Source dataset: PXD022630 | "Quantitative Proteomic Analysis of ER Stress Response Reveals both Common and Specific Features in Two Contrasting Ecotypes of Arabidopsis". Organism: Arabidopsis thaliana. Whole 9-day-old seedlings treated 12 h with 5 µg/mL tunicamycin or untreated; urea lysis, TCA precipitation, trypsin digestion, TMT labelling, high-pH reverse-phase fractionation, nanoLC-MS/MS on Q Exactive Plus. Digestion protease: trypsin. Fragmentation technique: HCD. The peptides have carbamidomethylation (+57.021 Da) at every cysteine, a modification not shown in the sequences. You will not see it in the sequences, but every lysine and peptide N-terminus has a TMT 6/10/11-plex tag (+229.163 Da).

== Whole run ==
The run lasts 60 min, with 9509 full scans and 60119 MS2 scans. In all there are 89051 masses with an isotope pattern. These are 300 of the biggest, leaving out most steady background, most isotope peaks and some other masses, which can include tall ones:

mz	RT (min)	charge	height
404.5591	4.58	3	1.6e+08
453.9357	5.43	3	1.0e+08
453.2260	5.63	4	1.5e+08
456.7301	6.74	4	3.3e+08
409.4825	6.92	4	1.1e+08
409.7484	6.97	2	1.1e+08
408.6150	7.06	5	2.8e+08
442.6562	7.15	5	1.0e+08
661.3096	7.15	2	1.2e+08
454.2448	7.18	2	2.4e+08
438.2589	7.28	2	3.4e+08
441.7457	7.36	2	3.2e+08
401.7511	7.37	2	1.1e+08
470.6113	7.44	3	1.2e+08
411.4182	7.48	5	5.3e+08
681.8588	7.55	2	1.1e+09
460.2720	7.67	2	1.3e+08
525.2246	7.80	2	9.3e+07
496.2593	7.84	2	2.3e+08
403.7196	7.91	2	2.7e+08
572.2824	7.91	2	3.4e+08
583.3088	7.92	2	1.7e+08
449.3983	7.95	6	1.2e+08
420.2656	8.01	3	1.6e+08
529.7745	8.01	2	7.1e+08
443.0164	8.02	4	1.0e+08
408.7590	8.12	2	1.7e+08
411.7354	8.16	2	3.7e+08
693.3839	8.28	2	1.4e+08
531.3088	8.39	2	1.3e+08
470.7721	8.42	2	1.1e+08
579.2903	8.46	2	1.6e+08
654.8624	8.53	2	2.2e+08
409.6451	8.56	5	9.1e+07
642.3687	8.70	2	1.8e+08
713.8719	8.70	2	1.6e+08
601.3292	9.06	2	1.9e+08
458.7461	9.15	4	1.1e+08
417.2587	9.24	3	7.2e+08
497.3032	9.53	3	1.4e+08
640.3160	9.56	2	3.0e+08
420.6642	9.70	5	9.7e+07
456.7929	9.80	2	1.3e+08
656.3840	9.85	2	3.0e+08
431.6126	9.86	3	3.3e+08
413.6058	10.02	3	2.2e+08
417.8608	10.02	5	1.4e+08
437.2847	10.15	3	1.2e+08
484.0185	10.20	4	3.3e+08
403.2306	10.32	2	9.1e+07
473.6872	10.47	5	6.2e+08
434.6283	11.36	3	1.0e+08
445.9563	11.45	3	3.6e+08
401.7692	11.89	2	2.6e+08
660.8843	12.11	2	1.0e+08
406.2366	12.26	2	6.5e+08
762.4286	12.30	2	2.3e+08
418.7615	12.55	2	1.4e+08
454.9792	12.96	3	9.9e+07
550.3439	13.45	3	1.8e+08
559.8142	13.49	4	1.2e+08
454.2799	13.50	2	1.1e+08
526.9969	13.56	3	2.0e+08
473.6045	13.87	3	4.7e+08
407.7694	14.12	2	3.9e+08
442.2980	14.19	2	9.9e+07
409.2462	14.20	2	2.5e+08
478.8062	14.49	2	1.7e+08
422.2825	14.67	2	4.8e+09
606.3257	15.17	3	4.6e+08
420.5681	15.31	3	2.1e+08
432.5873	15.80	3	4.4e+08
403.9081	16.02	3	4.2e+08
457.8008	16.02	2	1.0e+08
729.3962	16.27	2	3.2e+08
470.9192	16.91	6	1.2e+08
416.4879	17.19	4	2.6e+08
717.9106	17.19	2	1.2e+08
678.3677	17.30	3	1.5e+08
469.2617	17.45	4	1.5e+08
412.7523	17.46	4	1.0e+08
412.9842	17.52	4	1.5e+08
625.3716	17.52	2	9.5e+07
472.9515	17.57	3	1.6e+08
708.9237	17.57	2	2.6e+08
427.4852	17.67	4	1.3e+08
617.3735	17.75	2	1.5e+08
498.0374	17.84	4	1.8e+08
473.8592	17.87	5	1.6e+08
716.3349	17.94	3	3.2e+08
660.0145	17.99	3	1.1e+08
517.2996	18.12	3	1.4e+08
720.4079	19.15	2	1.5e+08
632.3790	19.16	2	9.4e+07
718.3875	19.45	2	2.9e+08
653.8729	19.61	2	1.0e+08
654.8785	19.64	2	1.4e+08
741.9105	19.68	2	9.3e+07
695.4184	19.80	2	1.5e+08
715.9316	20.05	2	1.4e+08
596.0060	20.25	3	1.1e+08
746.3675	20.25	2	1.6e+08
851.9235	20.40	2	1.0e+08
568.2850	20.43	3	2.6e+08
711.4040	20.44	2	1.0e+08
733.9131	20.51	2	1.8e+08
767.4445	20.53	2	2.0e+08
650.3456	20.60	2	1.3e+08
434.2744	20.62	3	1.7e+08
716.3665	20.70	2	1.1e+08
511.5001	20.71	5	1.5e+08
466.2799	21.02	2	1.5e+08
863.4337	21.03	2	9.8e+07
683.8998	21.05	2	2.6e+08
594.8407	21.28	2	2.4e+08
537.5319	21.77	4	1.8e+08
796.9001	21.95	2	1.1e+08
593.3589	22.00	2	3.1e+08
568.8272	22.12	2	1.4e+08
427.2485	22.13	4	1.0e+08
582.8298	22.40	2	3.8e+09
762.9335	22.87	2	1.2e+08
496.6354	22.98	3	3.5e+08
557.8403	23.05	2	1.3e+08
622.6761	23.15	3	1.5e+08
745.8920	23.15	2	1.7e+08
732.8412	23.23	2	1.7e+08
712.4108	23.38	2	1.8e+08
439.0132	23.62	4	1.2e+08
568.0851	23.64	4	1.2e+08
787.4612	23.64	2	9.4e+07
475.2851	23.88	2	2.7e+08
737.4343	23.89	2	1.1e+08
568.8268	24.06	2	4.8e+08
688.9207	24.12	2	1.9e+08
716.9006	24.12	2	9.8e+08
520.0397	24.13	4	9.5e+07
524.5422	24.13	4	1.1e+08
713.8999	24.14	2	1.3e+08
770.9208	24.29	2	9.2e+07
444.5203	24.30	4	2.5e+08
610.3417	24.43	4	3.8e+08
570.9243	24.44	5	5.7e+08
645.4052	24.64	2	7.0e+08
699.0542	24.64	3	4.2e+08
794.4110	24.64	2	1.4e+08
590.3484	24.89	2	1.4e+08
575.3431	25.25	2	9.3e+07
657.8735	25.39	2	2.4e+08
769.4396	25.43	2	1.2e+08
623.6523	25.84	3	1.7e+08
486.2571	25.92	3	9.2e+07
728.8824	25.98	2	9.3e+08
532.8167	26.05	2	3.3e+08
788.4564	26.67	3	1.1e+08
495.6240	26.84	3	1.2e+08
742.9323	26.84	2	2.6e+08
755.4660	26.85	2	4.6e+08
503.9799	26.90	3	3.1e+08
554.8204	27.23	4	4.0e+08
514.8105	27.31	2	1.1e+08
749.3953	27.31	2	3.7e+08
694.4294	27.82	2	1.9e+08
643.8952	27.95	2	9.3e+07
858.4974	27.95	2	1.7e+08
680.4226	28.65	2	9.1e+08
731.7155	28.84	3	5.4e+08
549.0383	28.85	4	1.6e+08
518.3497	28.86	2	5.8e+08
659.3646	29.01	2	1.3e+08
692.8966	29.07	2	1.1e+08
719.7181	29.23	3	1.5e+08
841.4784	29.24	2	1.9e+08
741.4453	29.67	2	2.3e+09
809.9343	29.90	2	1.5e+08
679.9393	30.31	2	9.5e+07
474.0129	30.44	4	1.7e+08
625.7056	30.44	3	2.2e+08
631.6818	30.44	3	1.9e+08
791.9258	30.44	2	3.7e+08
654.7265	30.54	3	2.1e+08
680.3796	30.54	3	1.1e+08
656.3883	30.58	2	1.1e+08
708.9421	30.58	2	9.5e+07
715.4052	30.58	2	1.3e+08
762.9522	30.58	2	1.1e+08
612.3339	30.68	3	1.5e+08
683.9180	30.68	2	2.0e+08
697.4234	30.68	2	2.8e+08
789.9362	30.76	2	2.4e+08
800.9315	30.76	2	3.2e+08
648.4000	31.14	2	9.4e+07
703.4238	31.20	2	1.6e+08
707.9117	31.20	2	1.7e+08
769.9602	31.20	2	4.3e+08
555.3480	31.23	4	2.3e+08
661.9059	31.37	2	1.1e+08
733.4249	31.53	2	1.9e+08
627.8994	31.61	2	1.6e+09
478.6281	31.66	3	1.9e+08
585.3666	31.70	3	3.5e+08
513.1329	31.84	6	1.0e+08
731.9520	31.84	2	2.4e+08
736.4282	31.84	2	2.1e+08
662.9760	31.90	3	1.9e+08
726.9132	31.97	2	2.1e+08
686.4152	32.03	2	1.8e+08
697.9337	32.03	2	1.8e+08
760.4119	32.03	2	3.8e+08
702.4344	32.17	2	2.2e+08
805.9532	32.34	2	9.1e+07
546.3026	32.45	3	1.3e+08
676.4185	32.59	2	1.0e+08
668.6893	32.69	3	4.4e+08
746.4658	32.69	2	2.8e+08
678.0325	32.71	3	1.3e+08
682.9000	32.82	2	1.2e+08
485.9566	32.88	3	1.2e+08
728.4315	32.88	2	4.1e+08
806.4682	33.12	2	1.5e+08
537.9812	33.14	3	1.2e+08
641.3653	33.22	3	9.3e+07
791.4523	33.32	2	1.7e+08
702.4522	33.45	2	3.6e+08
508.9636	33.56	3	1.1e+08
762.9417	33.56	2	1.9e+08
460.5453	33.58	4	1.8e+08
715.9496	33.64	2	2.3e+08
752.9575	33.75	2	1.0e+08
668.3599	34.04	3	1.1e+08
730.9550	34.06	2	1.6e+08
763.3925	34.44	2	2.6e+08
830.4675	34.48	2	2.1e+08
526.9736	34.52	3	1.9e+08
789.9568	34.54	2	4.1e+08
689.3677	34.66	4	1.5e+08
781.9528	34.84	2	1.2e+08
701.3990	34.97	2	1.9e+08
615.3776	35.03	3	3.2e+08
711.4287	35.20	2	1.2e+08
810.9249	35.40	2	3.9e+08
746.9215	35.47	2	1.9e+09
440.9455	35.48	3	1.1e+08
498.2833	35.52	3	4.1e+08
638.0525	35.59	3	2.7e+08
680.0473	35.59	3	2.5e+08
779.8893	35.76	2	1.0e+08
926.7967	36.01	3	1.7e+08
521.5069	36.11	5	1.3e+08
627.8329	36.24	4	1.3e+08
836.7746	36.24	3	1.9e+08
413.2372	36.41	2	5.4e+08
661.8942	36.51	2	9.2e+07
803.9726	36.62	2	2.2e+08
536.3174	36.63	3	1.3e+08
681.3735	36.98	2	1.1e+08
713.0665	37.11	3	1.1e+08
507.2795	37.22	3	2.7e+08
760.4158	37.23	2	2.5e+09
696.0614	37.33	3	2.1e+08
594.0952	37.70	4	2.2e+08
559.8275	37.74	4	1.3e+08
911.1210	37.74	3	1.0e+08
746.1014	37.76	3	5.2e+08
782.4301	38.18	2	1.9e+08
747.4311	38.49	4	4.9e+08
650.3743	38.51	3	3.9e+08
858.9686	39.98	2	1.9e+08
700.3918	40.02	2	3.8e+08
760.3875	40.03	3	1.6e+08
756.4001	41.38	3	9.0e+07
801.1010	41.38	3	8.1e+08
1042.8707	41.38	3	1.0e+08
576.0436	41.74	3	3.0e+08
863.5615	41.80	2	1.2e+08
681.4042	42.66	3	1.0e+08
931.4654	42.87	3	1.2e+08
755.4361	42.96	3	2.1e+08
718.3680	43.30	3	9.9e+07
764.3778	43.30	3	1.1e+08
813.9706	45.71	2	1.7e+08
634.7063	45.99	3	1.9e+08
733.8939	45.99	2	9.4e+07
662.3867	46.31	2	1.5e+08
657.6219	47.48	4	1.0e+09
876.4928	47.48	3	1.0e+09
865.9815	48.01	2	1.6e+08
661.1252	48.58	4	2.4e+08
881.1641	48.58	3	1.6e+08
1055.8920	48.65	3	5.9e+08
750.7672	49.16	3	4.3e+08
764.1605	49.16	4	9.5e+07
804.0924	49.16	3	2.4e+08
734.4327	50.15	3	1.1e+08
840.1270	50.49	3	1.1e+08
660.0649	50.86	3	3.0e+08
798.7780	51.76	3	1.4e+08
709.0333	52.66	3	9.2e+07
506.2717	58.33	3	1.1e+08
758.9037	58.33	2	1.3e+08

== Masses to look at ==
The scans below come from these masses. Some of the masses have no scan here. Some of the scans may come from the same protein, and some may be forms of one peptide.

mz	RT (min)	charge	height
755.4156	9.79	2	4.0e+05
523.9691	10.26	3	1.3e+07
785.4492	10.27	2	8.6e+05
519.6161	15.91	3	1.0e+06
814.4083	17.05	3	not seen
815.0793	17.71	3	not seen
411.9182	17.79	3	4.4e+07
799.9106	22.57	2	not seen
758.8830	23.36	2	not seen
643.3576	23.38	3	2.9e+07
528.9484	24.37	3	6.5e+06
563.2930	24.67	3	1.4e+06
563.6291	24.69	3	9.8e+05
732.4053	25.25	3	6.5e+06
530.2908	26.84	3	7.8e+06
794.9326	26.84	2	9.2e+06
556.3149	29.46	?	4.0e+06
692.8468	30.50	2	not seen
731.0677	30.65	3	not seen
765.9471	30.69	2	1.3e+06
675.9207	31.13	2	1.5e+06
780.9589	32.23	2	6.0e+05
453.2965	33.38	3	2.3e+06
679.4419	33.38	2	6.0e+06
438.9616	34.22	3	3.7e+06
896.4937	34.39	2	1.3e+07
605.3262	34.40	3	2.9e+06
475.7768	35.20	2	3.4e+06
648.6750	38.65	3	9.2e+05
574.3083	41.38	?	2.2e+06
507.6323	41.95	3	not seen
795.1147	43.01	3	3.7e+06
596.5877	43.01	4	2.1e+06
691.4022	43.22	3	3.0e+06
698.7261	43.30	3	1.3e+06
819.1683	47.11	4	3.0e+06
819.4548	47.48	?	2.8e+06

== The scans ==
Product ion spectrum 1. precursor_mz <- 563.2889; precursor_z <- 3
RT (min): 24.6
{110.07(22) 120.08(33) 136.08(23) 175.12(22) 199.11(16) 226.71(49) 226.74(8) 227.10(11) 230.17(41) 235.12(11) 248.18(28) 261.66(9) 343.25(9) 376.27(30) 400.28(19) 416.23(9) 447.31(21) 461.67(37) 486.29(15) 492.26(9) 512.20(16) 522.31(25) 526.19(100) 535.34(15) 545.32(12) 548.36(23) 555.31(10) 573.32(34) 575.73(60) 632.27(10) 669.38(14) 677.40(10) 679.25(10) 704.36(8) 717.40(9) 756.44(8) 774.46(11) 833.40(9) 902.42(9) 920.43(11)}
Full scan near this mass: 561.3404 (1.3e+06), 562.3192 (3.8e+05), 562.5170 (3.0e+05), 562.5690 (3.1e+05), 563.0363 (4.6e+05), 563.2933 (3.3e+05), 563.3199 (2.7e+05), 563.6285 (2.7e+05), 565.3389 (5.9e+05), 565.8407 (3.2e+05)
Suggested sequence: AGQSMESVFPHLR
Estimated probability: 90%
Also possible: none
From: Probable N-acetyl-gamma-glutamyl-phosphate reductase, chloroplastic (At2g19940, Q93Z70)
Annotated peaks:
  175.12 y1
  522.31 y4
  261.66 y4++
  669.38 y5
  486.29 b3
  573.32 b4
  704.36 b5
  833.40 b6
  920.43 b7
  555.31 b4-H2O
  902.42 b7-H2O
  545.32 a4
  110.07 Imm-H
  120.08 Imm-F
  230.17 tag ion

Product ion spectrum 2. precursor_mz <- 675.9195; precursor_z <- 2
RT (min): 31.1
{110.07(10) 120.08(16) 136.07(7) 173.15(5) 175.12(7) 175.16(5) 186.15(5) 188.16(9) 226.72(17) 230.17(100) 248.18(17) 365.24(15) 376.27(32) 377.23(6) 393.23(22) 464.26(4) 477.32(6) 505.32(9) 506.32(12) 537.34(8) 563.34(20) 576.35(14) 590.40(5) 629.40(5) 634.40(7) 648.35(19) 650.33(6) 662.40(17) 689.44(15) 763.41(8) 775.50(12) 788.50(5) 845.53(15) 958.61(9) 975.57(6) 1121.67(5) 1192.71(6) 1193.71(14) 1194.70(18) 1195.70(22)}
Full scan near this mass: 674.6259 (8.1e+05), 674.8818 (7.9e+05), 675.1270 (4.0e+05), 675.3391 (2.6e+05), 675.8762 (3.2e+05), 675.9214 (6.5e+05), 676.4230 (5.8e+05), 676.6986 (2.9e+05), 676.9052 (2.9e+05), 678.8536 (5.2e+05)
Suggested sequence: YLGVLAEK
Estimated probability: 99%
Also possible: none
From: Kinesin-like protein KIN-14A (KIN14A, Q9LX99)
Annotated peaks:
  376.27 y1
  505.32 y2
  576.35 y3
  689.44 y4
  788.50 y5
  845.53 y6
  958.61 y7
  393.23 b1
  506.32 b2
  563.34 b3
  662.40 b4
  975.57 b7
  365.24 a1
  634.40 a4
  136.07 Imm-Y
  230.17 tag ion

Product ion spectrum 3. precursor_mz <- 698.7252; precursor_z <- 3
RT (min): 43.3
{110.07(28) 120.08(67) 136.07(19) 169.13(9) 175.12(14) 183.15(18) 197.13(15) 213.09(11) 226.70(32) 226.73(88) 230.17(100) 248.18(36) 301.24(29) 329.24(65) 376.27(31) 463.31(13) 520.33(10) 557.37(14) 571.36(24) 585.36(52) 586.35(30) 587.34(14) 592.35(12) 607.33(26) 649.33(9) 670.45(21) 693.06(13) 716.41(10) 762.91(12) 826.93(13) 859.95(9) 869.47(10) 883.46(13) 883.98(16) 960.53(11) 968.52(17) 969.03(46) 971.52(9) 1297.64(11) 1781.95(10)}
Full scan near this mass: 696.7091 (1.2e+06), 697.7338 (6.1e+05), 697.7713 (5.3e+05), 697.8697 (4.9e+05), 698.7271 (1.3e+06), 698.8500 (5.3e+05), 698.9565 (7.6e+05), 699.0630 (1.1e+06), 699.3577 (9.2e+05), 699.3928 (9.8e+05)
Suggested sequence: VLEIIGISPEEAESK and a sodium ion in place of a proton (+21.982 Da), position not fixed by the fragments
Estimated probability: 90%
Also possible: none
From: Aspartate--tRNA ligase, chloroplastic/mitochondrial (At4g33760, F4JJT9)
Annotated peaks:
  376.27 y1
  463.31 y2
  592.35 y3
  1297.64 y10
  826.93 y13++
  883.46 y14++
  329.24 b1
  571.36 b3
  301.24 a1
  230.17 tag ion

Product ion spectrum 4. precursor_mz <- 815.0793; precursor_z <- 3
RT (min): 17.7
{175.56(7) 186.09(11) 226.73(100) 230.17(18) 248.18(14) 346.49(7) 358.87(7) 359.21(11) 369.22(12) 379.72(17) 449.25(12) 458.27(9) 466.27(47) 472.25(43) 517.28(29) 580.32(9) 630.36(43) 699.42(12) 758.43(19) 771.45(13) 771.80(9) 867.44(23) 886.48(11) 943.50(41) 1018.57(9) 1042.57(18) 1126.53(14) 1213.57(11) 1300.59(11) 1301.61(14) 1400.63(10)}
Suggested sequence: ESAIQQGVVSSCVSEANPPPR with an M+2 precursor
Estimated probability: 99%
Also possible: none
From: Membrane protein of ER body-like protein (AN1_LOCUS19563, A0A654FTG9)
Annotated peaks:
  369.22 y3
  466.27 y4
  580.32 y5
  867.44 y8
  1126.53 y10
  1213.57 y11
  1300.59 y12
  359.21 b1
  517.28 b3
  630.36 b4
  758.43 b5
  886.48 b6
  943.50 b7
  1042.57 b8
  449.25 y4-NH3
  186.09 internal QG
  230.17 tag ion
  1301.61 y12 M+1

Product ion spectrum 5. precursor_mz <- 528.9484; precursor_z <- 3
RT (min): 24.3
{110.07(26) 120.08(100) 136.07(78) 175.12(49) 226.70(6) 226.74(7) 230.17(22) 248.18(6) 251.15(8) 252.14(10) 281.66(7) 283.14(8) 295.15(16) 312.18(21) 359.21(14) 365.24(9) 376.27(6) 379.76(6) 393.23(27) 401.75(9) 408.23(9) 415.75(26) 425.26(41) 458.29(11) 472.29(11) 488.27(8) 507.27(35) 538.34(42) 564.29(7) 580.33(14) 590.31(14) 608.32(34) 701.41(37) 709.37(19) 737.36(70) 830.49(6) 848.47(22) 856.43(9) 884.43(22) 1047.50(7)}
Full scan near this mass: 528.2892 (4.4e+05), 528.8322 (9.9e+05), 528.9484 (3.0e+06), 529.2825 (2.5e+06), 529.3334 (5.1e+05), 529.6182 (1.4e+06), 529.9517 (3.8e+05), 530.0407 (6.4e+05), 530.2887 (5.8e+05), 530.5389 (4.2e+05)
Suggested sequence: YNTEFYILHR
Estimated probability: 99%
Also possible: none
From: Aspartate--tRNA ligase 2, cytoplasmic (IBI1, Q9M084)
Annotated peaks:
  175.12 y1
  312.18 y2
  425.26 y3
  538.34 y4
  701.41 y5
  848.47 y6
  393.23 b1
  507.27 b2
  608.32 b3
  737.36 b4
  884.43 b5
  1047.50 b6
  295.15 y2-NH3
  408.23 y3-NH3
  590.31 b3-H2O
  365.24 a1
  580.33 a3
  709.37 a4
  856.43 a5
  251.15 internal LH
  110.07 Imm-H
  120.08 Imm-F
  136.07 Imm-Y
  230.17 tag ion

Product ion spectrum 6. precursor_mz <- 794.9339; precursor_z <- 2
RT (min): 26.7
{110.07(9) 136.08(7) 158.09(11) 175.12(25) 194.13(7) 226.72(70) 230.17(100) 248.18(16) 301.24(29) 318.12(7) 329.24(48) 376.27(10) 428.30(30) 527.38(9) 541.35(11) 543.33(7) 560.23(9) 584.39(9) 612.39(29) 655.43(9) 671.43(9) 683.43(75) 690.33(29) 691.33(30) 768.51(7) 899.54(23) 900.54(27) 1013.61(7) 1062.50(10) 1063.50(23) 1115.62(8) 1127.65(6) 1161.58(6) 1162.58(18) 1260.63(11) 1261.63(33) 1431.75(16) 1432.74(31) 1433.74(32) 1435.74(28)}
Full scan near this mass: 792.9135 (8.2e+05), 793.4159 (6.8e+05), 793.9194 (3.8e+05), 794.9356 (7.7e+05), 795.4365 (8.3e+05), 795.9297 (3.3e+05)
Suggested sequence: VVVGSLDLNQCR
Estimated probability: 99%
Also possible: none
From: GCN5-related N-acetyltransferase 7, chloroplastic (GNAT7, Q94AC8)
Annotated peaks:
  175.12 y1
  690.33 y5
  1062.50 y9
  1260.63 y11
  329.24 b1
  428.30 b2
  527.38 b3
  584.39 b4
  671.43 b5
  899.54 b7
  158.09 y1-NH3
  318.12 y2-NH3
  560.23 y4-NH3
  301.24 a1
  230.17 tag ion

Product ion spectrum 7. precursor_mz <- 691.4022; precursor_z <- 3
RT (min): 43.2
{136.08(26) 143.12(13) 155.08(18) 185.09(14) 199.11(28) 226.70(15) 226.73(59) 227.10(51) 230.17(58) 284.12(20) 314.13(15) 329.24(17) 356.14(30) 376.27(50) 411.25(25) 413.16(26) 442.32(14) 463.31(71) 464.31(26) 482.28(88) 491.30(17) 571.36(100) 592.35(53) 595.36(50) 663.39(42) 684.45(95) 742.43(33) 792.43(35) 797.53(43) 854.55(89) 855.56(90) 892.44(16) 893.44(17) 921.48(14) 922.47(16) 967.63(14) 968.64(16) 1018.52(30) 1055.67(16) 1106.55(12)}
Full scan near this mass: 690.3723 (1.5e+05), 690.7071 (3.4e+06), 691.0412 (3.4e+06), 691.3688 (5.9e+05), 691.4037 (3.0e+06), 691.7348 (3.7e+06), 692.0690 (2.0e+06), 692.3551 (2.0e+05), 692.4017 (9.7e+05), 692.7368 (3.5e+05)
Relative to scan 3, this peptide measures about 21.97 Da lighter. The peaks in common include scan 3's b1, b3, y1, y2 and y3.
Suggested sequence: VLEIIGISPEEAESK
Estimated probability: 90%
Also possible: none
From: Aspartate--tRNA ligase, chloroplastic/mitochondrial (At4g33760, F4JJT9)
Annotated peaks:
  376.27 y1
  463.31 y2
  592.35 y3
  663.39 y4
  792.43 y5
  921.48 y6
  1018.52 y7
  329.24 b1
  442.32 b2
  571.36 b3
  684.45 b4
  797.53 b5
  854.55 b6
  967.63 b7
  185.09 internal SP
  199.11 internal PE-CO
  227.10 internal PE
  314.13 internal SPE
  356.14 internal PEE
  230.17 tag ion
  464.31 y2 M+1
  855.56 b6 M+1
  922.47 y6 M+1
  968.64 b7 M+1

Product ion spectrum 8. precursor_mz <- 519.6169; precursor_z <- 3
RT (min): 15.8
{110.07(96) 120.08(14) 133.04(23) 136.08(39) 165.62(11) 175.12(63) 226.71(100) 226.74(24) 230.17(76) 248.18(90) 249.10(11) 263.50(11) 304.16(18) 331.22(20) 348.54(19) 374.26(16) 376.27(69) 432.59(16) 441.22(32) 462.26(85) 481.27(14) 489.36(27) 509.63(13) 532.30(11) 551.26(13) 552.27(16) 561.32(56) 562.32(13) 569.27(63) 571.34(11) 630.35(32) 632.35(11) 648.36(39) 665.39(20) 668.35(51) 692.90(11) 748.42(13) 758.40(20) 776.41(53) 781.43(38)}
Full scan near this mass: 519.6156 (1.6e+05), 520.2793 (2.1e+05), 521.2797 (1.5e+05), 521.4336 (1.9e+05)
Suggested sequence: TMVSQLVQHER
Estimated probability: 99%
Also possible: none
From: hypothetical protein (AT9943_LOCUS23059, A0A7G2FMT4)
Annotated peaks:
  175.12 y1
  304.16 y2
  441.22 y3
  569.27 y4
  668.35 y5
  781.43 y6
  331.22 b1
  462.26 b2
  561.32 b3
  648.36 b4
  776.41 b5
  551.26 y4-H2O
  630.35 b4-H2O
  758.40 b5-H2O
  748.42 a5
  110.07 Imm-H
  230.17 tag ion

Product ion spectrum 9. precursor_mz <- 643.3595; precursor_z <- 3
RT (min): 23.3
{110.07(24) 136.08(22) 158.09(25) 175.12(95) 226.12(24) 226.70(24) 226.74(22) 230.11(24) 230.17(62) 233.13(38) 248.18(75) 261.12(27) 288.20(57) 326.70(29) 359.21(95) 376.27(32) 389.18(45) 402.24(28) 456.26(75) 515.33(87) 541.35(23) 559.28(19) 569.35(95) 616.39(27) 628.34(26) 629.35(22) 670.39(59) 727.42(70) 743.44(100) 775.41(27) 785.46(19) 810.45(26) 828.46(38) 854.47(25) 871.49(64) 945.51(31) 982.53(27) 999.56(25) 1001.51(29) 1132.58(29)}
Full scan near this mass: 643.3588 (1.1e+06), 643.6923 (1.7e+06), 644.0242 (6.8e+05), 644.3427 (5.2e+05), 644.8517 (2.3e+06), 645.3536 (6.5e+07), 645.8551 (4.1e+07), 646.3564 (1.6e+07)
Suggested sequence: EPLTGTTQQVEIQVR
Estimated probability: 99%
Also possible: none
From: Aspartate--tRNA ligase 2, cytoplasmic (IBI1, Q9M084)
Annotated peaks:
  175.12 y1
  402.24 y3
  515.33 y4
  743.44 y6
  871.49 y7
  999.56 y8
  359.21 b1
  456.26 b2
  569.35 b3
  670.39 b4
  727.42 b5
  828.46 b6
  158.09 y1-NH3
  854.47 y7-NH3
  982.53 y8-NH3
  810.45 b6-H2O
  541.35 a3
  230.11 internal TQ
  230.17 tag ion

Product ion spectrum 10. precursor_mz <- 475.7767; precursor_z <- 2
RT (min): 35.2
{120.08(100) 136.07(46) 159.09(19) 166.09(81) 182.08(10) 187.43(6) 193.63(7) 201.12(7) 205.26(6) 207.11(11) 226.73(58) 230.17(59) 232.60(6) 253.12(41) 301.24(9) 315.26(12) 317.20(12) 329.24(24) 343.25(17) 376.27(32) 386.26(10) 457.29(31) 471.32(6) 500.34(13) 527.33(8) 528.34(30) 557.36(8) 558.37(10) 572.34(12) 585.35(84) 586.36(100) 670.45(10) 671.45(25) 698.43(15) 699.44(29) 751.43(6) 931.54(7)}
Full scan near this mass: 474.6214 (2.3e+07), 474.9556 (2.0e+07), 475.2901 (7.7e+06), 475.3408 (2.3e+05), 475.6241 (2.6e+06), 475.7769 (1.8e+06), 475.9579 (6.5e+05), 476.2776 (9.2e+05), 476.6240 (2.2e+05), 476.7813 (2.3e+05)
Suggested sequence: unidentified

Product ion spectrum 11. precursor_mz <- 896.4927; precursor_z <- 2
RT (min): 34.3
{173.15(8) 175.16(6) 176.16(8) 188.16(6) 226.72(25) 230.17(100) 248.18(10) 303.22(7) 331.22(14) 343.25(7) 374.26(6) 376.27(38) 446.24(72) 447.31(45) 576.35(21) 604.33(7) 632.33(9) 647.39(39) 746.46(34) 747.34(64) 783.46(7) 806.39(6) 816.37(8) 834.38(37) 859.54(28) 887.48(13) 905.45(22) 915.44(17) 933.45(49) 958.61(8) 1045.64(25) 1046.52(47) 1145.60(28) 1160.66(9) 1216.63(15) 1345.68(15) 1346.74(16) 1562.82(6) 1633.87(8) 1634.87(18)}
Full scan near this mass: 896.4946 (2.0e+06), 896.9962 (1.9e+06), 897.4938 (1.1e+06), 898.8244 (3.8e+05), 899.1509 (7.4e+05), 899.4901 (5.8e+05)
Suggested sequence: TDWDSVIVAEAK
Estimated probability: 99%
Also possible: none
From: Light-harvesting complex-like protein 3 isotype 1, chloroplastic (LIL3.1, Q9SYX1)
Annotated peaks:
  376.27 y1
  447.31 y2
  576.35 y3
  647.39 y4
  746.46 y5
  859.54 y6
  958.61 y7
  1045.64 y8
  1160.66 y9
  1346.74 y10
  331.22 b1
  446.24 b2
  632.33 b3
  747.34 b4
  834.38 b5
  933.45 b6
  1046.52 b7
  1145.60 b8
  1216.63 b9
  1345.68 b10
  816.37 b5-H2O
  915.44 b6-H2O
  303.22 a1
  604.33 a3
  806.39 a5
  905.45 a6
  887.48 p-H2O++
  230.17 tag ion

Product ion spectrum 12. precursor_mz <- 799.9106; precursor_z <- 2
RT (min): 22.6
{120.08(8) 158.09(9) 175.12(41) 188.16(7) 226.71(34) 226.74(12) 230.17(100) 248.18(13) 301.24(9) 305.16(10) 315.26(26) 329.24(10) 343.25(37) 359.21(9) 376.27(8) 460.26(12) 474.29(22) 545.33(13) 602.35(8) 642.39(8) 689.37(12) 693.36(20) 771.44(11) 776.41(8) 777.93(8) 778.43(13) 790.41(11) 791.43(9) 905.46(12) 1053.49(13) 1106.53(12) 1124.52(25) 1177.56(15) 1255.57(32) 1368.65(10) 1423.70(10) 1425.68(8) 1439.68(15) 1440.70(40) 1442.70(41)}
Suggested sequence: LMAGSSEGGSAVFR with an M+1 precursor
Estimated probability: 99%
Also possible: none
From: Aspartate--tRNA ligase 2, cytoplasmic (IBI1, Q9M084)
Annotated peaks:
  175.12 y1
  693.36 y7
  1053.49 y11
  1124.52 y12
  1255.57 y13
  343.25 b1
  474.29 b2
  545.33 b3
  602.35 b4
  689.37 b5
  776.41 b6
  905.46 b7
  1106.53 b10
  1177.56 b11
  1423.70 b13
  158.09 y1-NH3
  305.16 y2-NH3
  315.26 a1
  790.41 p-H2O++
  120.08 Imm-F
  230.17 tag ion

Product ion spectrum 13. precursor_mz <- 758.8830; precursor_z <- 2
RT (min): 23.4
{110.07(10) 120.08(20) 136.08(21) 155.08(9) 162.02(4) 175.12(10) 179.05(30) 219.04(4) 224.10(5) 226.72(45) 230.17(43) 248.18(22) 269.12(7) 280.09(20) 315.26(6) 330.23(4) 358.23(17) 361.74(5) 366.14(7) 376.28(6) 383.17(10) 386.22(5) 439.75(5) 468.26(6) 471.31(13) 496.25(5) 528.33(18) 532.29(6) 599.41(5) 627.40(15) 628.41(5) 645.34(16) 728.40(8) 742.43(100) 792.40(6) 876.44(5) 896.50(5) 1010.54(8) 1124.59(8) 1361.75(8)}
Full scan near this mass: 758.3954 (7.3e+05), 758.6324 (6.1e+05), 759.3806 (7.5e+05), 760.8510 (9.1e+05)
Suggested sequence: QLGVDPGNNLTC
Estimated probability: 99%
Also possible: none
From: Endochitinase EP3 (EP3, Q9M2U5)
Annotated peaks:
  179.05 y1
  280.09 y2
  358.23 b1
  471.31 b2
  528.33 b3
  627.40 b4
  742.43 b5
  896.50 b7
  1010.54 b8
  1124.59 b9
  330.23 a1
  599.41 a4
  155.08 internal PG
  269.12 internal PGN
  383.17 internal PGNN
  496.25 internal PGNNL
  230.17 tag ion
  628.41 b4 M+1

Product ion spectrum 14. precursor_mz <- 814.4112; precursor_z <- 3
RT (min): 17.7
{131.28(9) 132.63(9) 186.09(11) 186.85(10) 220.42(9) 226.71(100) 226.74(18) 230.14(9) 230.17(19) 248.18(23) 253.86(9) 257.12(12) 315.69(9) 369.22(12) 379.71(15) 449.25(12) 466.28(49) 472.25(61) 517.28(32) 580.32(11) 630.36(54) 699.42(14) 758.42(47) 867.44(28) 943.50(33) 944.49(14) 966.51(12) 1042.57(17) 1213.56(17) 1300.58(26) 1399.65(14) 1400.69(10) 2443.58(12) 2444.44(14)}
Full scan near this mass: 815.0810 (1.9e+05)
Suggested sequence: ESAIQQGVVSSCVSEANPPPR
Estimated probability: 99%
Also possible: none
From: Membrane protein of ER body-like protein (AN1_LOCUS19563, A0A654FTG9)
Annotated peaks:
  369.22 y3
  466.28 y4
  580.32 y5
  867.44 y8
  966.51 y9
  1213.56 y11
  1300.58 y12
  1399.65 y13
  517.28 b3
  630.36 b4
  758.42 b5
  943.50 b7
  1042.57 b8
  449.25 y4-NH3
  186.09 internal QG
  257.12 internal QQ
  230.17 tag ion
  944.49 b7 M+1

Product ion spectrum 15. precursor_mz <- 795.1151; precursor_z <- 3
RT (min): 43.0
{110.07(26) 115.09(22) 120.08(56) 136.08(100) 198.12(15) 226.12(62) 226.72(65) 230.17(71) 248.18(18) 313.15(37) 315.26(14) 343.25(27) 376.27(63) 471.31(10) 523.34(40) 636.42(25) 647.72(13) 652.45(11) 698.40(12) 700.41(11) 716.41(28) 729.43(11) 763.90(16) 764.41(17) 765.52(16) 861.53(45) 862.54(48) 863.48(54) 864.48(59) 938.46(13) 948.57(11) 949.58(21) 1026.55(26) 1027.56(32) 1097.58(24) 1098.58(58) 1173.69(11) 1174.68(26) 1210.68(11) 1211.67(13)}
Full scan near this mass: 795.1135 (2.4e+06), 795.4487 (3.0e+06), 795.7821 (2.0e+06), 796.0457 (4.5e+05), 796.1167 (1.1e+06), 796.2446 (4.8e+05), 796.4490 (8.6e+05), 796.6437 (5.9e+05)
Suggested sequence: IQSGTFYALPQSPQLFK
Estimated probability: 99%
Also possible: none
From: Aspartate--tRNA ligase, chloroplastic/mitochondrial (At4g33760, F4JJT9)
Annotated peaks:
  376.27 y1
  523.34 y2
  636.42 y3
  861.53 y5
  948.57 y6
  1173.69 y8
  343.25 b1
  471.31 b2
  716.41 b5
  863.48 b6
  1026.55 b7
  1097.58 b8
  1210.68 b9
  698.40 b5-H2O
  315.26 a1
  198.12 internal PQ-CO
  226.12 internal PQ
  313.15 internal PQS
  120.08 Imm-F
  136.08 Imm-Y
  230.17 tag ion
  862.54 y5 M+1
  864.48 b6 M+1
  1027.56 b7 M+1
  1211.67 b9 M+1

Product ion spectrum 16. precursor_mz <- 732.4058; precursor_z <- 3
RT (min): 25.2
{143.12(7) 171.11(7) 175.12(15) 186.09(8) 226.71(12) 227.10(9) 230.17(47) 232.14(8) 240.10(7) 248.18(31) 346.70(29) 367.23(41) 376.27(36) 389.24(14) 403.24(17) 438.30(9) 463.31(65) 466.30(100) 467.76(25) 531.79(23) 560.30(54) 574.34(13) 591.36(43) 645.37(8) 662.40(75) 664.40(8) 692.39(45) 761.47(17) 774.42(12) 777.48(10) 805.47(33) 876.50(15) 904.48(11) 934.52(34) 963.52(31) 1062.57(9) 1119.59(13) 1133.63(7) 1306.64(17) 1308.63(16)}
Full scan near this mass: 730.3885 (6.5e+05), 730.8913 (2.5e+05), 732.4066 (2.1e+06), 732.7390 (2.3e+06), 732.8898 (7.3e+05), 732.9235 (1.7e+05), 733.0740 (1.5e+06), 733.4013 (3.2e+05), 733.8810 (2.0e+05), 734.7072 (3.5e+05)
Suggested sequence: HVPEIEQGLSDVAQSK
Estimated probability: 99%
Also possible: none
From: Probable N-acetyl-gamma-glutamyl-phosphate reductase, chloroplastic (At2g19940, Q93Z70)
Annotated peaks:
  376.27 y1
  463.31 y2
  591.36 y3
  662.40 y4
  761.47 y5
  876.50 y6
  963.52 y7
  1133.63 y9
  367.23 b1
  466.30 b2
  692.39 b4
  346.70 b4++
  805.47 b5
  403.24 b5++
  934.52 b6
  467.76 b6++
  1062.57 b7
  531.79 b7++
  1119.59 b8
  560.30 b8++
  574.34 y3-NH3
  645.37 y4-NH3
  438.30 a2
  664.40 a4
  777.48 a5
  143.12 internal GL-CO
  171.11 internal GL
  186.09 internal QG
  227.10 internal PE
  230.17 tag ion

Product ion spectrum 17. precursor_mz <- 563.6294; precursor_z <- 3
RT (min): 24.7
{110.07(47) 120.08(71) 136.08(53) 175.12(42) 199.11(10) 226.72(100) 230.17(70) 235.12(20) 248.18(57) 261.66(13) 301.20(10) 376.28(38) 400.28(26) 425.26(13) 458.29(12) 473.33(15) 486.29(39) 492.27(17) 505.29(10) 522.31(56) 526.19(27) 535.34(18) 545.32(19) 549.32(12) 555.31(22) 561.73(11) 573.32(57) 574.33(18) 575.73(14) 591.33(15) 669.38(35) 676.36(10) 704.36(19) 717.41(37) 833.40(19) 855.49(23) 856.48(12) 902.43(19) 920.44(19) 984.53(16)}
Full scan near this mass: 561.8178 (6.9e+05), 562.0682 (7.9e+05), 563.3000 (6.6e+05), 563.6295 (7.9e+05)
Suggested sequence: AGQSMESVFPHLR with an M+1 precursor
Estimated probability: 99%
Also possible: none
From: Probable N-acetyl-gamma-glutamyl-phosphate reductase, chloroplastic (At2g19940, Q93Z70)
Annotated peaks:
  175.12 y1
  425.26 y3
  522.31 y4
  261.66 y4++
  669.38 y5
  855.49 y7
  984.53 y8
  301.20 b1
  486.29 b3
  573.32 b4
  704.36 b5
  833.40 b6
  920.44 b7
  505.29 y4-NH3
  555.31 b4-H2O
  902.43 b7-H2O
  458.29 a3
  545.32 a4
  676.36 a5
  235.12 internal PH
  110.07 Imm-H
  120.08 Imm-F
  230.17 tag ion
  574.33 b4 M+1
  856.48 y7 M+1

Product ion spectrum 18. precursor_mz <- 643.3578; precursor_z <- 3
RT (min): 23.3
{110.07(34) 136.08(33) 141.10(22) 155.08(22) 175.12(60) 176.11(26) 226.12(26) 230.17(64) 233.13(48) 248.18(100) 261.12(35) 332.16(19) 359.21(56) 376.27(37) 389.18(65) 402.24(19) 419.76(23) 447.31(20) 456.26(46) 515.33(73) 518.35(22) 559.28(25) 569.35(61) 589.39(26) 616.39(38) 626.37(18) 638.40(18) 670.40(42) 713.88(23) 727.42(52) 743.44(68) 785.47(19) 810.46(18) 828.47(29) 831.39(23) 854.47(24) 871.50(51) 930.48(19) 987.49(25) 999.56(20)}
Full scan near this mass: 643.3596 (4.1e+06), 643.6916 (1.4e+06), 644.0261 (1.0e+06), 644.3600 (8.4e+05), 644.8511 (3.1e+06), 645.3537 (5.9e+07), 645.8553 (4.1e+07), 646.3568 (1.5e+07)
Same precursor as scan 9 and at about the same time. Recurring here: scan 9's b5, b6, y1, y3, y4, y6, y7 and y8.
Suggested sequence: EPLTGTTQQVEIQVR
Estimated probability: 99%
Also possible: none
From: Aspartate--tRNA ligase 2, cytoplasmic (IBI1, Q9M084)
Annotated peaks:
  175.12 y1
  402.24 y3
  515.33 y4
  743.44 y6
  871.50 y7
  999.56 y8
  359.21 b1
  456.26 b2
  569.35 b3
  670.40 b4
  727.42 b5
  828.47 b6
  854.47 y7-NH3
  810.46 b6-H2O
  230.17 tag ion

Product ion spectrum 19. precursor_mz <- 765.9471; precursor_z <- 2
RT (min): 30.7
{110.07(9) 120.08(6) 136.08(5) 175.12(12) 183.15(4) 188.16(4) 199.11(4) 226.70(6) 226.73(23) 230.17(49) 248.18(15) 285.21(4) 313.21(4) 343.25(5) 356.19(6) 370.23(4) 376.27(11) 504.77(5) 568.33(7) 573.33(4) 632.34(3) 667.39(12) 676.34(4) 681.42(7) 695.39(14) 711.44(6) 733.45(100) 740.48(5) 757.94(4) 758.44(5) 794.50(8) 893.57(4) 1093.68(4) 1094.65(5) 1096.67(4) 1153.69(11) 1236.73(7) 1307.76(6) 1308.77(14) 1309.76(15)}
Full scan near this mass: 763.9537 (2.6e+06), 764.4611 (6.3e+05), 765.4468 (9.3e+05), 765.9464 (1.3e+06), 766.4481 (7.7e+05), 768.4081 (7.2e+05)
Suggested sequence: M[Oxidation]GPTILVLSPTR with an M+1 precursor
Estimated probability: 90%
Also possible: none
From: DEAD-box ATP-dependent RNA helicase 14 (RH14, Q8H136) (or a close relative)
Annotated peaks:
  175.12 y1
  573.33 y5
  1096.67 y10
  1153.69 y11
  632.34 b4
  356.19 y3-NH3
  568.33 y11-H2O++
  370.23 b2-CH4SO
  681.42 b5-CH4SO
  794.50 b6-CH4SO
  893.57 b7-CH4SO
  1093.68 b9-CH4SO
  1236.73 b10-H2O
  733.45 p-CH4SO++
  230.17 tag ion

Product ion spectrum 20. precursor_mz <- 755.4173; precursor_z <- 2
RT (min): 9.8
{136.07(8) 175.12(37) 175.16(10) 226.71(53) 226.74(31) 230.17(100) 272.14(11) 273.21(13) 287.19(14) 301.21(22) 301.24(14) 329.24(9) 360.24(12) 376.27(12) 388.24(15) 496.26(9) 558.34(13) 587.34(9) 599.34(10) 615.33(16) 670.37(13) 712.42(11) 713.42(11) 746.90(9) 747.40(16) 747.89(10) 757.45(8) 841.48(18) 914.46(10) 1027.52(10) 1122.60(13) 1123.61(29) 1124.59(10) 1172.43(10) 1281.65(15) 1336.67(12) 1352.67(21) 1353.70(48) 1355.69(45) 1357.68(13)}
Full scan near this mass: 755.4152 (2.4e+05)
Suggested sequence: ASPNIQPANVNR
Estimated probability: 99%
Also possible: none
From: Kinesin-like protein KIN-14A (KIN14A, Q9LX99)
Annotated peaks:
  175.12 y1
  670.37 y6
  301.21 b1
  388.24 b2
  599.34 b4
  712.42 b5
  1122.60 b9
  272.14 y2-NH3
  273.21 a1
  360.24 a2
  746.90 p-NH3++
  496.26 internal PANVN
  230.17 tag ion
  747.40 p-NH3++ M+1

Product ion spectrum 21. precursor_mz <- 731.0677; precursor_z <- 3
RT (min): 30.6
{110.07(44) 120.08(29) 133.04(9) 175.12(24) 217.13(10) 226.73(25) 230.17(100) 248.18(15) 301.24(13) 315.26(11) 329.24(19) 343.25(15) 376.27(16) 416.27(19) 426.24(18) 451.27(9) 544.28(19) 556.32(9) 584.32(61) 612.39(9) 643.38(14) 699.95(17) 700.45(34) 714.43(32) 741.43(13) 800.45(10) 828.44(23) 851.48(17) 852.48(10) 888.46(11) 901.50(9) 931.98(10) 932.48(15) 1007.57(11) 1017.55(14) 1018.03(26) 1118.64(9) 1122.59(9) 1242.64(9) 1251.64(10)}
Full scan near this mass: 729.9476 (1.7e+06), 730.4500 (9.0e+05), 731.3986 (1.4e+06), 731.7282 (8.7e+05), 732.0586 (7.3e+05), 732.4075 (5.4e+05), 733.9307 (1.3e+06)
Suggested sequence: VSPVECFLEKPNTGR
Estimated probability: 99%
Also possible: none
From: Kinesin-like protein KIN-14A (KIN14A, Q9LX99)
Annotated peaks:
  175.12 y1
  544.28 y5
  451.27 y6++
  888.46 y13++
  931.98 y14++
  329.24 b1
  416.27 b2
  612.39 b4
  741.43 b5
  301.24 a1
  120.08 Imm-F
  133.04 Imm-C(cam)
  230.17 tag ion
  932.48 y14++ M+1

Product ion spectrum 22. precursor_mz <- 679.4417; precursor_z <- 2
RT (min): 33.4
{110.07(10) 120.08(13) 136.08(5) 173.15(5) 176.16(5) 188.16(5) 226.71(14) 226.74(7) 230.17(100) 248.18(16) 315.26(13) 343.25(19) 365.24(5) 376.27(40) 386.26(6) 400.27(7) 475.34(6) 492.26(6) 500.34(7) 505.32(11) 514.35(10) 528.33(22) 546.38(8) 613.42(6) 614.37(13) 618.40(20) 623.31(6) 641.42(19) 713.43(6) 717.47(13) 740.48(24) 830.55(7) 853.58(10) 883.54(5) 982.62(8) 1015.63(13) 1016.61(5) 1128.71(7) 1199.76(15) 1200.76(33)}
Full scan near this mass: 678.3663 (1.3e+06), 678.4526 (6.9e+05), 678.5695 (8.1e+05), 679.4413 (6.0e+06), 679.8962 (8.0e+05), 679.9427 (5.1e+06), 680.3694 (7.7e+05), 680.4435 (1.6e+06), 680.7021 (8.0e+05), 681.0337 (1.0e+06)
Suggested sequence: LGQLVLEK
Estimated probability: 99%
Also possible: none
From: Aspartate--tRNA ligase 2, cytoplasmic (IBI1, Q9M084) (or a close relative)
Annotated peaks:
  376.27 y1
  505.32 y2
  618.40 y3
  717.47 y4
  830.55 y5
  1015.63 y7
  343.25 b1
  400.27 b2
  528.33 b3
  641.42 b4
  740.48 b5
  315.26 a1
  500.34 a3
  613.42 a4
  230.17 tag ion

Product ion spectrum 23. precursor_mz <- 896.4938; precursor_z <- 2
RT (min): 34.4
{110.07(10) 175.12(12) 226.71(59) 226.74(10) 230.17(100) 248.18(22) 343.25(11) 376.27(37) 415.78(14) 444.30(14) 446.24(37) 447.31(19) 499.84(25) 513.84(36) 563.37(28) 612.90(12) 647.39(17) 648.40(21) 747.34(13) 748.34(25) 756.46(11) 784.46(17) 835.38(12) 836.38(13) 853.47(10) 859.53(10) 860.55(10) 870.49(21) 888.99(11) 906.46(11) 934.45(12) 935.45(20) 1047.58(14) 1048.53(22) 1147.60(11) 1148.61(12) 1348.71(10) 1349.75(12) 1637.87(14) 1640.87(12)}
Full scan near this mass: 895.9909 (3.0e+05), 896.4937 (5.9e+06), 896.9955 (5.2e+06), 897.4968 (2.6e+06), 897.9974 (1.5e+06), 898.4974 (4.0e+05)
Same precursor as scan 11 and at about the same time. Shared peaks include scan 11's b2, b4, y1, y2, y4 and y6.
Suggested sequence: TDWDSVIVAEAK
Estimated probability: 99%
Also possible: none
From: Light-harvesting complex-like protein 3 isotype 1, chloroplastic (LIL3.1, Q9SYX1)
Annotated peaks:
  376.27 y1
  447.31 y2
  647.39 y4
  859.53 y6
  446.24 b2
  747.34 b4
  230.17 tag ion

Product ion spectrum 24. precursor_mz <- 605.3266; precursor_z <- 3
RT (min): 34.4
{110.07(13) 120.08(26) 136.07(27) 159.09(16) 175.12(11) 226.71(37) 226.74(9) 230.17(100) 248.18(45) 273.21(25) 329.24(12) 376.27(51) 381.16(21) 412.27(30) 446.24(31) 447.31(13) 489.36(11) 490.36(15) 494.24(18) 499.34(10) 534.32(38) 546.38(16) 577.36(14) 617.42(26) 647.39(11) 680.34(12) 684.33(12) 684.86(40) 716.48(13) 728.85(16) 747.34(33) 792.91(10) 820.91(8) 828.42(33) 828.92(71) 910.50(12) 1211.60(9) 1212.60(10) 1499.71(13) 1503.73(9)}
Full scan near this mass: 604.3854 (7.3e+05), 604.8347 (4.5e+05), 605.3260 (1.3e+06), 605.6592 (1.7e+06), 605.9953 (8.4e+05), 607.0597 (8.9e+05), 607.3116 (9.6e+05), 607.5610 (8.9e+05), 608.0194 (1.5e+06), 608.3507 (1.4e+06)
Suggested sequence: TDWDSVIVAEAK + a sodium ion in place of a proton (+21.982 Da) (site open)
Estimated probability: 40%
Also possible: none
From: Light-harvesting complex-like protein 3 isotype 1, chloroplastic (LIL3.1, Q9SYX1), if the peptide is right
Annotated peaks:
  376.27 y1
  447.31 y2
  534.32 y8++
  684.86 y10++
  446.24 b2
  747.34 b4
  159.09 Imm-W
  230.17 tag ion

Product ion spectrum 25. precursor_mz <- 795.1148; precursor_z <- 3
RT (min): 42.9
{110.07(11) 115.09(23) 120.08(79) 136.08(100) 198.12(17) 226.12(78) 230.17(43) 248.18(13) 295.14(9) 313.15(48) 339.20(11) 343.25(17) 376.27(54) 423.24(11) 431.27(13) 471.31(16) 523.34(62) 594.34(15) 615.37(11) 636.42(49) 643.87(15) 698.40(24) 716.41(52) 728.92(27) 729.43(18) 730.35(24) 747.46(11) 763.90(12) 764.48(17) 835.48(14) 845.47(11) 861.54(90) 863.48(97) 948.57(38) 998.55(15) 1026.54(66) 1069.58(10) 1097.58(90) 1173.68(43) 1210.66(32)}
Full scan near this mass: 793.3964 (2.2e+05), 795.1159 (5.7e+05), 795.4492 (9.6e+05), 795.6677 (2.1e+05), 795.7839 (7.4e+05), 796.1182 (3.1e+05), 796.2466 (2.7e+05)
The same precursor as scan 15 and at about the same time. The peaks in common include that scan's b8, b9, y1, y2, y3, y5, y6 and y8.
Suggested sequence: IQSGTFYALPQSPQLFK
Estimated probability: 99%
Also possible: none
From: Aspartate--tRNA ligase, chloroplastic/mitochondrial (At4g33760, F4JJT9)
Annotated peaks:
  376.27 y1
  523.34 y2
  636.42 y3
  764.48 y4
  861.54 y5
  431.27 y5++
  948.57 y6
  1173.68 y8
  343.25 b1
  471.31 b2
  615.37 b4
  716.41 b5
  863.48 b6
  1026.54 b7
  1097.58 b8
  1210.66 b9
  747.46 y4-NH3
  698.40 b5-H2O
  845.47 b6-H2O
  835.48 a6
  998.55 a7
  1069.58 a8
  198.12 internal PQ-CO
  226.12 internal PQ
  295.14 internal PQS-H2O
  313.15 internal PQS
  339.20 internal LPQ
  120.08 Imm-F
  136.08 Imm-Y
  230.17 tag ion

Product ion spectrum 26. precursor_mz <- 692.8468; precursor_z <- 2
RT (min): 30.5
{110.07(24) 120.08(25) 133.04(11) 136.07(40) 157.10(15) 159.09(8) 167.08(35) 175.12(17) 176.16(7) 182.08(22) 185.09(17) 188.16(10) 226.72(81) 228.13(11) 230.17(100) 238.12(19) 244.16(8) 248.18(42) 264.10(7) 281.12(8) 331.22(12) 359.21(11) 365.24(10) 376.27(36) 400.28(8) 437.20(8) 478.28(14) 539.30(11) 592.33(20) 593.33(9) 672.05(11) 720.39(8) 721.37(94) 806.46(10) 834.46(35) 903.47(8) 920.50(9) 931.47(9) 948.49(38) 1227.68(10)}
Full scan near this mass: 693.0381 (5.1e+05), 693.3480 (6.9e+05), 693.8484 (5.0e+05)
Suggested sequence: TFNELNPSAY
Estimated probability: 99%
Also possible: none
From: GCN5-related N-acetyltransferase 7, chloroplastic (GNAT7, Q94AC8)
Annotated peaks:
  182.08 y1
  437.20 y4
  331.22 b1
  478.28 b2
  592.33 b3
  721.37 b4
  834.46 b5
  948.49 b6
  931.47 b6-NH3
  806.46 a5
  920.50 a6
  120.08 Imm-F
  136.07 Imm-Y
  230.17 tag ion
  593.33 b3 M+1

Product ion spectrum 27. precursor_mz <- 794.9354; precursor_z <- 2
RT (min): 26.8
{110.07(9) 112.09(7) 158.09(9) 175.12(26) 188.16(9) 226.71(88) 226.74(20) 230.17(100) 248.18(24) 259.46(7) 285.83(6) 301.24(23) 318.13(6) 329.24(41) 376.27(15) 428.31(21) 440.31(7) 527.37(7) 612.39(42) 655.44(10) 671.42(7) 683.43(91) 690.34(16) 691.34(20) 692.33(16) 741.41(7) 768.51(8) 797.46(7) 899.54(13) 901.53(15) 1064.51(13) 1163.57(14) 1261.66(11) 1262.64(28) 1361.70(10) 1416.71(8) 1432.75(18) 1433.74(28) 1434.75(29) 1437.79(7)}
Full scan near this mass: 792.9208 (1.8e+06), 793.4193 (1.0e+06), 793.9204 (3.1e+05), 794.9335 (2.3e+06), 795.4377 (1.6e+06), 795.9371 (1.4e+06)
The same precursor as scan 6 and at about the same time. Shared peaks include scan 6's b1, b2, b3, b5, b7, y1 and y5.
Suggested sequence: VVVGSLDLNQCR
Estimated probability: 99%
Also possible: none
From: GCN5-related N-acetyltransferase 7, chloroplastic (GNAT7, Q94AC8)
Annotated peaks:
  175.12 y1
  690.34 y5
  329.24 b1
  428.31 b2
  527.37 b3
  671.42 b5
  899.54 b7
  158.09 y1-NH3
  318.13 y2-NH3
  301.24 a1
  112.09 Imm-R-NH3
  230.17 tag ion

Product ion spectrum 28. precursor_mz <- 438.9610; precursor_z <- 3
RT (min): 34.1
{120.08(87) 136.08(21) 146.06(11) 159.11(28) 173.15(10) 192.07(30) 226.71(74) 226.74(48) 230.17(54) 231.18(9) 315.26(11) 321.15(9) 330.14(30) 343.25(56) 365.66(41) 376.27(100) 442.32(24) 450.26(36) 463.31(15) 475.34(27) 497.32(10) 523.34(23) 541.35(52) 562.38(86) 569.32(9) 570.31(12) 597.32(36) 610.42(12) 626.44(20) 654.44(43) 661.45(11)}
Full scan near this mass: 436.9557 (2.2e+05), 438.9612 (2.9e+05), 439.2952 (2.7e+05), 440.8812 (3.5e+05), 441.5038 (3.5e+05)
Suggested sequence: LPTLVSVK
Estimated probability: 95%
Also possible: none
From: Probable N-acetyl-gamma-glutamyl-phosphate reductase, chloroplastic (At2g19940, Q93Z70)
Annotated peaks:
  376.27 y1
  475.34 y2
  562.38 y3
  661.45 y4
  343.25 b1
  541.35 b3
  654.44 b4
  523.34 b3-H2O
  315.26 a1
  626.44 a4
  230.17 tag ion
  231.18 tag ion M+1

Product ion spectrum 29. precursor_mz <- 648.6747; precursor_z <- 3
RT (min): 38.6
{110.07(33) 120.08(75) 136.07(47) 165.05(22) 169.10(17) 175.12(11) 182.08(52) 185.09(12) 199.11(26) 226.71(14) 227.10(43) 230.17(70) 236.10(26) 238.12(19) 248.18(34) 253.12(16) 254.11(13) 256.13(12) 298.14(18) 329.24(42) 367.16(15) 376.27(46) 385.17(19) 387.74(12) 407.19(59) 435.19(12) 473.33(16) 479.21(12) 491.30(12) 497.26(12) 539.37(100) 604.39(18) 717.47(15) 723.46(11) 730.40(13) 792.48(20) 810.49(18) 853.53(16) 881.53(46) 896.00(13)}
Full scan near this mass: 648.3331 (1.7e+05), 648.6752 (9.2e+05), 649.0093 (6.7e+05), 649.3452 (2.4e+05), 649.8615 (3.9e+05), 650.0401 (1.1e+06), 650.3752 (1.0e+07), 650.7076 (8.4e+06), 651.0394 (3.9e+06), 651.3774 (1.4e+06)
Suggested sequence: VPLPSSAPASELSPEAY
Estimated probability: 99%
Also possible: none
From: DEAD-box ATP-dependent RNA helicase 14 (RH14, Q8H136)
Annotated peaks:
  182.08 y1
  253.12 y2
  479.21 y4
  329.24 b1
  539.37 b3
  723.46 b5
  810.49 b6
  881.53 b7
  792.48 b6-H2O
  853.53 a7
  238.12 internal SAP-H2O
  256.13 internal SAP
  298.14 internal PEA
  385.17 internal PASE
  136.07 Imm-Y
  230.17 tag ion

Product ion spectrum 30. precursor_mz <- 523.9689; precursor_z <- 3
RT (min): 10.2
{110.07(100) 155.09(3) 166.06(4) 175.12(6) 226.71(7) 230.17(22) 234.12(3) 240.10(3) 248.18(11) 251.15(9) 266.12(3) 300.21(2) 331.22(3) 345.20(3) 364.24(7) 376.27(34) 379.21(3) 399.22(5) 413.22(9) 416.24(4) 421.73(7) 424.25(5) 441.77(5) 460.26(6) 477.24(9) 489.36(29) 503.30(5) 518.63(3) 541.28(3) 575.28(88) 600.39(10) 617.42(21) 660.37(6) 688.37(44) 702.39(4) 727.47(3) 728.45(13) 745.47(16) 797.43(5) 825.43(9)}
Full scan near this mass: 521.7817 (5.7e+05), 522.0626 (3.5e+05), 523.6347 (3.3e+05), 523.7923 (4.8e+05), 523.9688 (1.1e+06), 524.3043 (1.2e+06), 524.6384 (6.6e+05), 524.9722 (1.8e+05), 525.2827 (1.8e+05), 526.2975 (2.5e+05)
Suggested sequence: TEDLHQQLK
Estimated probability: 99%
Also possible: none
From: Probable N-acetyl-gamma-glutamyl-phosphate reductase, chloroplastic (At2g19940, Q93Z70)
Annotated peaks:
  376.27 y1
  489.36 y2
  617.42 y3
  745.47 y4
  441.77 y5++
  331.22 b1
  460.26 b2
  575.28 b3
  688.37 b4
  825.43 b5
  413.22 b5++
  477.24 b6++
  541.28 b7++
  600.39 y3-NH3
  727.47 y4-H2O
  728.45 y4-NH3
  660.37 a4
  797.43 a5
  251.15 internal LH
  266.12 internal HQ
  379.21 internal LHQ
  110.07 Imm-H
  230.17 tag ion

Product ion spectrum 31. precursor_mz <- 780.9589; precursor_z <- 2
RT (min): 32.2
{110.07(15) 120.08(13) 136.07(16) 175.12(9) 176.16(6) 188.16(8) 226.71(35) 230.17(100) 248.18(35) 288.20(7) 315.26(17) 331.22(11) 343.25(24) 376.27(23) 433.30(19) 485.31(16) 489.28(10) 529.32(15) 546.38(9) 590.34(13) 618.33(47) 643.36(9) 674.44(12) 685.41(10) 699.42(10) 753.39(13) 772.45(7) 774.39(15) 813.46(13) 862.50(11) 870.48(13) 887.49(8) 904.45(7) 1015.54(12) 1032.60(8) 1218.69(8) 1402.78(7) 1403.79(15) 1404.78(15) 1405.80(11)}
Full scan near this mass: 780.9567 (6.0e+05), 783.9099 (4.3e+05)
Suggested sequence: LADNMIQLGK
Estimated probability: 99%
Also possible: none
From: hypothetical protein (AT9943_LOCUS23059, A0A7G2FMT4)
Annotated peaks:
  376.27 y1
  433.30 y2
  546.38 y3
  674.44 y4
  1032.60 y7
  1218.69 y9
  343.25 b1
  529.32 b3
  643.36 b4
  774.39 b5
  887.49 b6
  1015.54 b7
  870.48 b6-NH3
  315.26 a1
  772.45 p-NH3++
  230.17 tag ion

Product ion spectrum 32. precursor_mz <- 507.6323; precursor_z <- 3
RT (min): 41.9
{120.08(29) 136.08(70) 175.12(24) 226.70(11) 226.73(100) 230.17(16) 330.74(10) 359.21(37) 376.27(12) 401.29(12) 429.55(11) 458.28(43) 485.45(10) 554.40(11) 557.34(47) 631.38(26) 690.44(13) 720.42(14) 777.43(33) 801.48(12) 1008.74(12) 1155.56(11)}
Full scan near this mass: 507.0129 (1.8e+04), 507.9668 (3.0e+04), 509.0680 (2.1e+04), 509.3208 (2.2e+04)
Suggested sequence: EVVYGLTEILR
Estimated probability: 99%
Also possible: none
From: Probable N-acetyl-gamma-glutamyl-phosphate reductase, chloroplastic (At2g19940, Q93Z70)
Annotated peaks:
  175.12 y1
  401.29 y3
  631.38 y5
  801.48 y7
  359.21 b1
  458.28 b2
  557.34 b3
  720.42 b4
  777.43 b5
  136.08 Imm-Y
  230.17 tag ion

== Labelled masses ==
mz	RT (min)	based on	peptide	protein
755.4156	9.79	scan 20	ASPNIQPANVNR	KIN14A
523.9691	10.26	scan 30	TEDLHQQLK	At2g19940
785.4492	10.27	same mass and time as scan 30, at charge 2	TEDLHQQLK	At2g19940
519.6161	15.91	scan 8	TMVSQLVQHER	hypothetical protein (A0A7G2FMT4)
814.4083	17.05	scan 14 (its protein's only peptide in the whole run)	ESAIQQGVVSSCVSEANPPPR	Membrane protein of ER body-like protein (A0A654FTG9) (rests on one peptide)
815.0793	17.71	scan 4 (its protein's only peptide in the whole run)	ESAIQQGVVSSCVSEANPPPR with an M+2 precursor	Membrane protein of ER body-like protein (A0A654FTG9) (rests on one peptide)
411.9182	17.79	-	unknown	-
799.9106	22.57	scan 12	LMAGSSEGGSAVFR with an M+1 precursor	IBI1
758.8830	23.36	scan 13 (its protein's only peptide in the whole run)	QLGVDPGNNLTC	EP3 (rests on one peptide)
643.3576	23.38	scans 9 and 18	EPLTGTTQQVEIQVR	IBI1
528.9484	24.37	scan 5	YNTEFYILHR	IBI1
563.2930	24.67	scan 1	AGQSMESVFPHLR	At2g19940
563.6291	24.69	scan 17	AGQSMESVFPHLR with an M+1 precursor	At2g19940
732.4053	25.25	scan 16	HVPEIEQGLSDVAQSK	At2g19940
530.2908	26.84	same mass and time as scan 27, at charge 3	VVVGSLDLNQCR	GNAT7
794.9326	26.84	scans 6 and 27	VVVGSLDLNQCR	GNAT7
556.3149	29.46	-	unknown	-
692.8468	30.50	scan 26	TFNELNPSAY	GNAT7
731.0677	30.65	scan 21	VSPVECFLEKPNTGR	KIN14A
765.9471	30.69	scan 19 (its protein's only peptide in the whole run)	M[Oxidation]GPTILVLSPTR with an M+1 precursor	RH14 (or a close relative) (rests on one peptide)
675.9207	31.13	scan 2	YLGVLAEK	KIN14A
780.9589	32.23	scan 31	LADNMIQLGK	hypothetical protein (A0A7G2FMT4)
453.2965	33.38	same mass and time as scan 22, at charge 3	LGQLVLEK	IBI1 (or a close relative)
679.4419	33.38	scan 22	LGQLVLEK	IBI1 (or a close relative)
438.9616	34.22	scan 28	LPTLVSVK	At2g19940
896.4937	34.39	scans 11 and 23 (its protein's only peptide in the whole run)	TDWDSVIVAEAK	LIL3.1 (rests on one peptide)
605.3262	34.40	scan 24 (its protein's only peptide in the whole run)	TDWDSVIVAEAK + a sodium ion in place of a proton (+21.982 Da) (site open) (only a guess)	LIL3.1, if the peptide is right (rests on one peptide)
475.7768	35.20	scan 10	unknown	-
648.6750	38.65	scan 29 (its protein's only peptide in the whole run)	VPLPSSAPASELSPEAY	RH14 (rests on one peptide)
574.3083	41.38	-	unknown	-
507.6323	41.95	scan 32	EVVYGLTEILR	At2g19940
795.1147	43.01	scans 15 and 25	IQSGTFYALPQSPQLFK	At4g33760
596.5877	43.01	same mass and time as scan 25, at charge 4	IQSGTFYALPQSPQLFK	At4g33760
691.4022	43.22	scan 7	VLEIIGISPEEAESK	At4g33760
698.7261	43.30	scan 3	VLEIIGISPEEAESK with a sodium ion in place of a proton (+21.982 Da); the site is not settled	At4g33760
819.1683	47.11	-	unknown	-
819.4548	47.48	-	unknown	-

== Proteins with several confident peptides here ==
- Scans 1, 16, 17, 28, 30 and 32: 5 peptides of Probable N-acetyl-gamma-glutamyl-phosphate reductase, chloroplastic (At2g19940, Q93Z70). These scans cover residues 95-107, 111-118, 181-191, 266-281 and 311-319 of its 401 residues.
- Scans 2, 20 and 21: 3 peptides of Kinesin-like protein KIN-14A (KIN14A, Q9LX99). These scans cover residues 100-107, 673-684 and 818-832 of its 1273 residues.
- Scans 3, 7, 15 and 25: 2 peptides of Aspartate--tRNA ligase, chloroplastic/mitochondrial (At4g33760, F4JJT9). These scans cover residues 264-280 and 579-593 of its 664 residues.
- Scans 5, 9, 12, 18 and 22: 4 peptides of Aspartate--tRNA ligase 2, cytoplasmic (IBI1, Q9M084). These scans cover residues 178-192, 280-293 and 433-450 of its 558 residues. 1 of the peptides could also come from a close relative.
- Scans 6, 26 and 27: 2 peptides of GCN5-related N-acetyltransferase 7, chloroplastic (GNAT7, Q94AC8). These scans cover residues 79-88 and 152-163 of its 274 residues.
- Scans 8 and 31: 2 peptides of hypothetical protein (AT9943_LOCUS23059, A0A7G2FMT4). These scans cover residues 25-35 and 49-58 of its 165 residues.
- Scans 19 and 29: 2 peptides of DEAD-box ATP-dependent RNA helicase 14 (RH14, Q8H136). These scans cover residues 124-140 and 229-240 of its 619 residues. 1 of the peptides could also come from a close relative.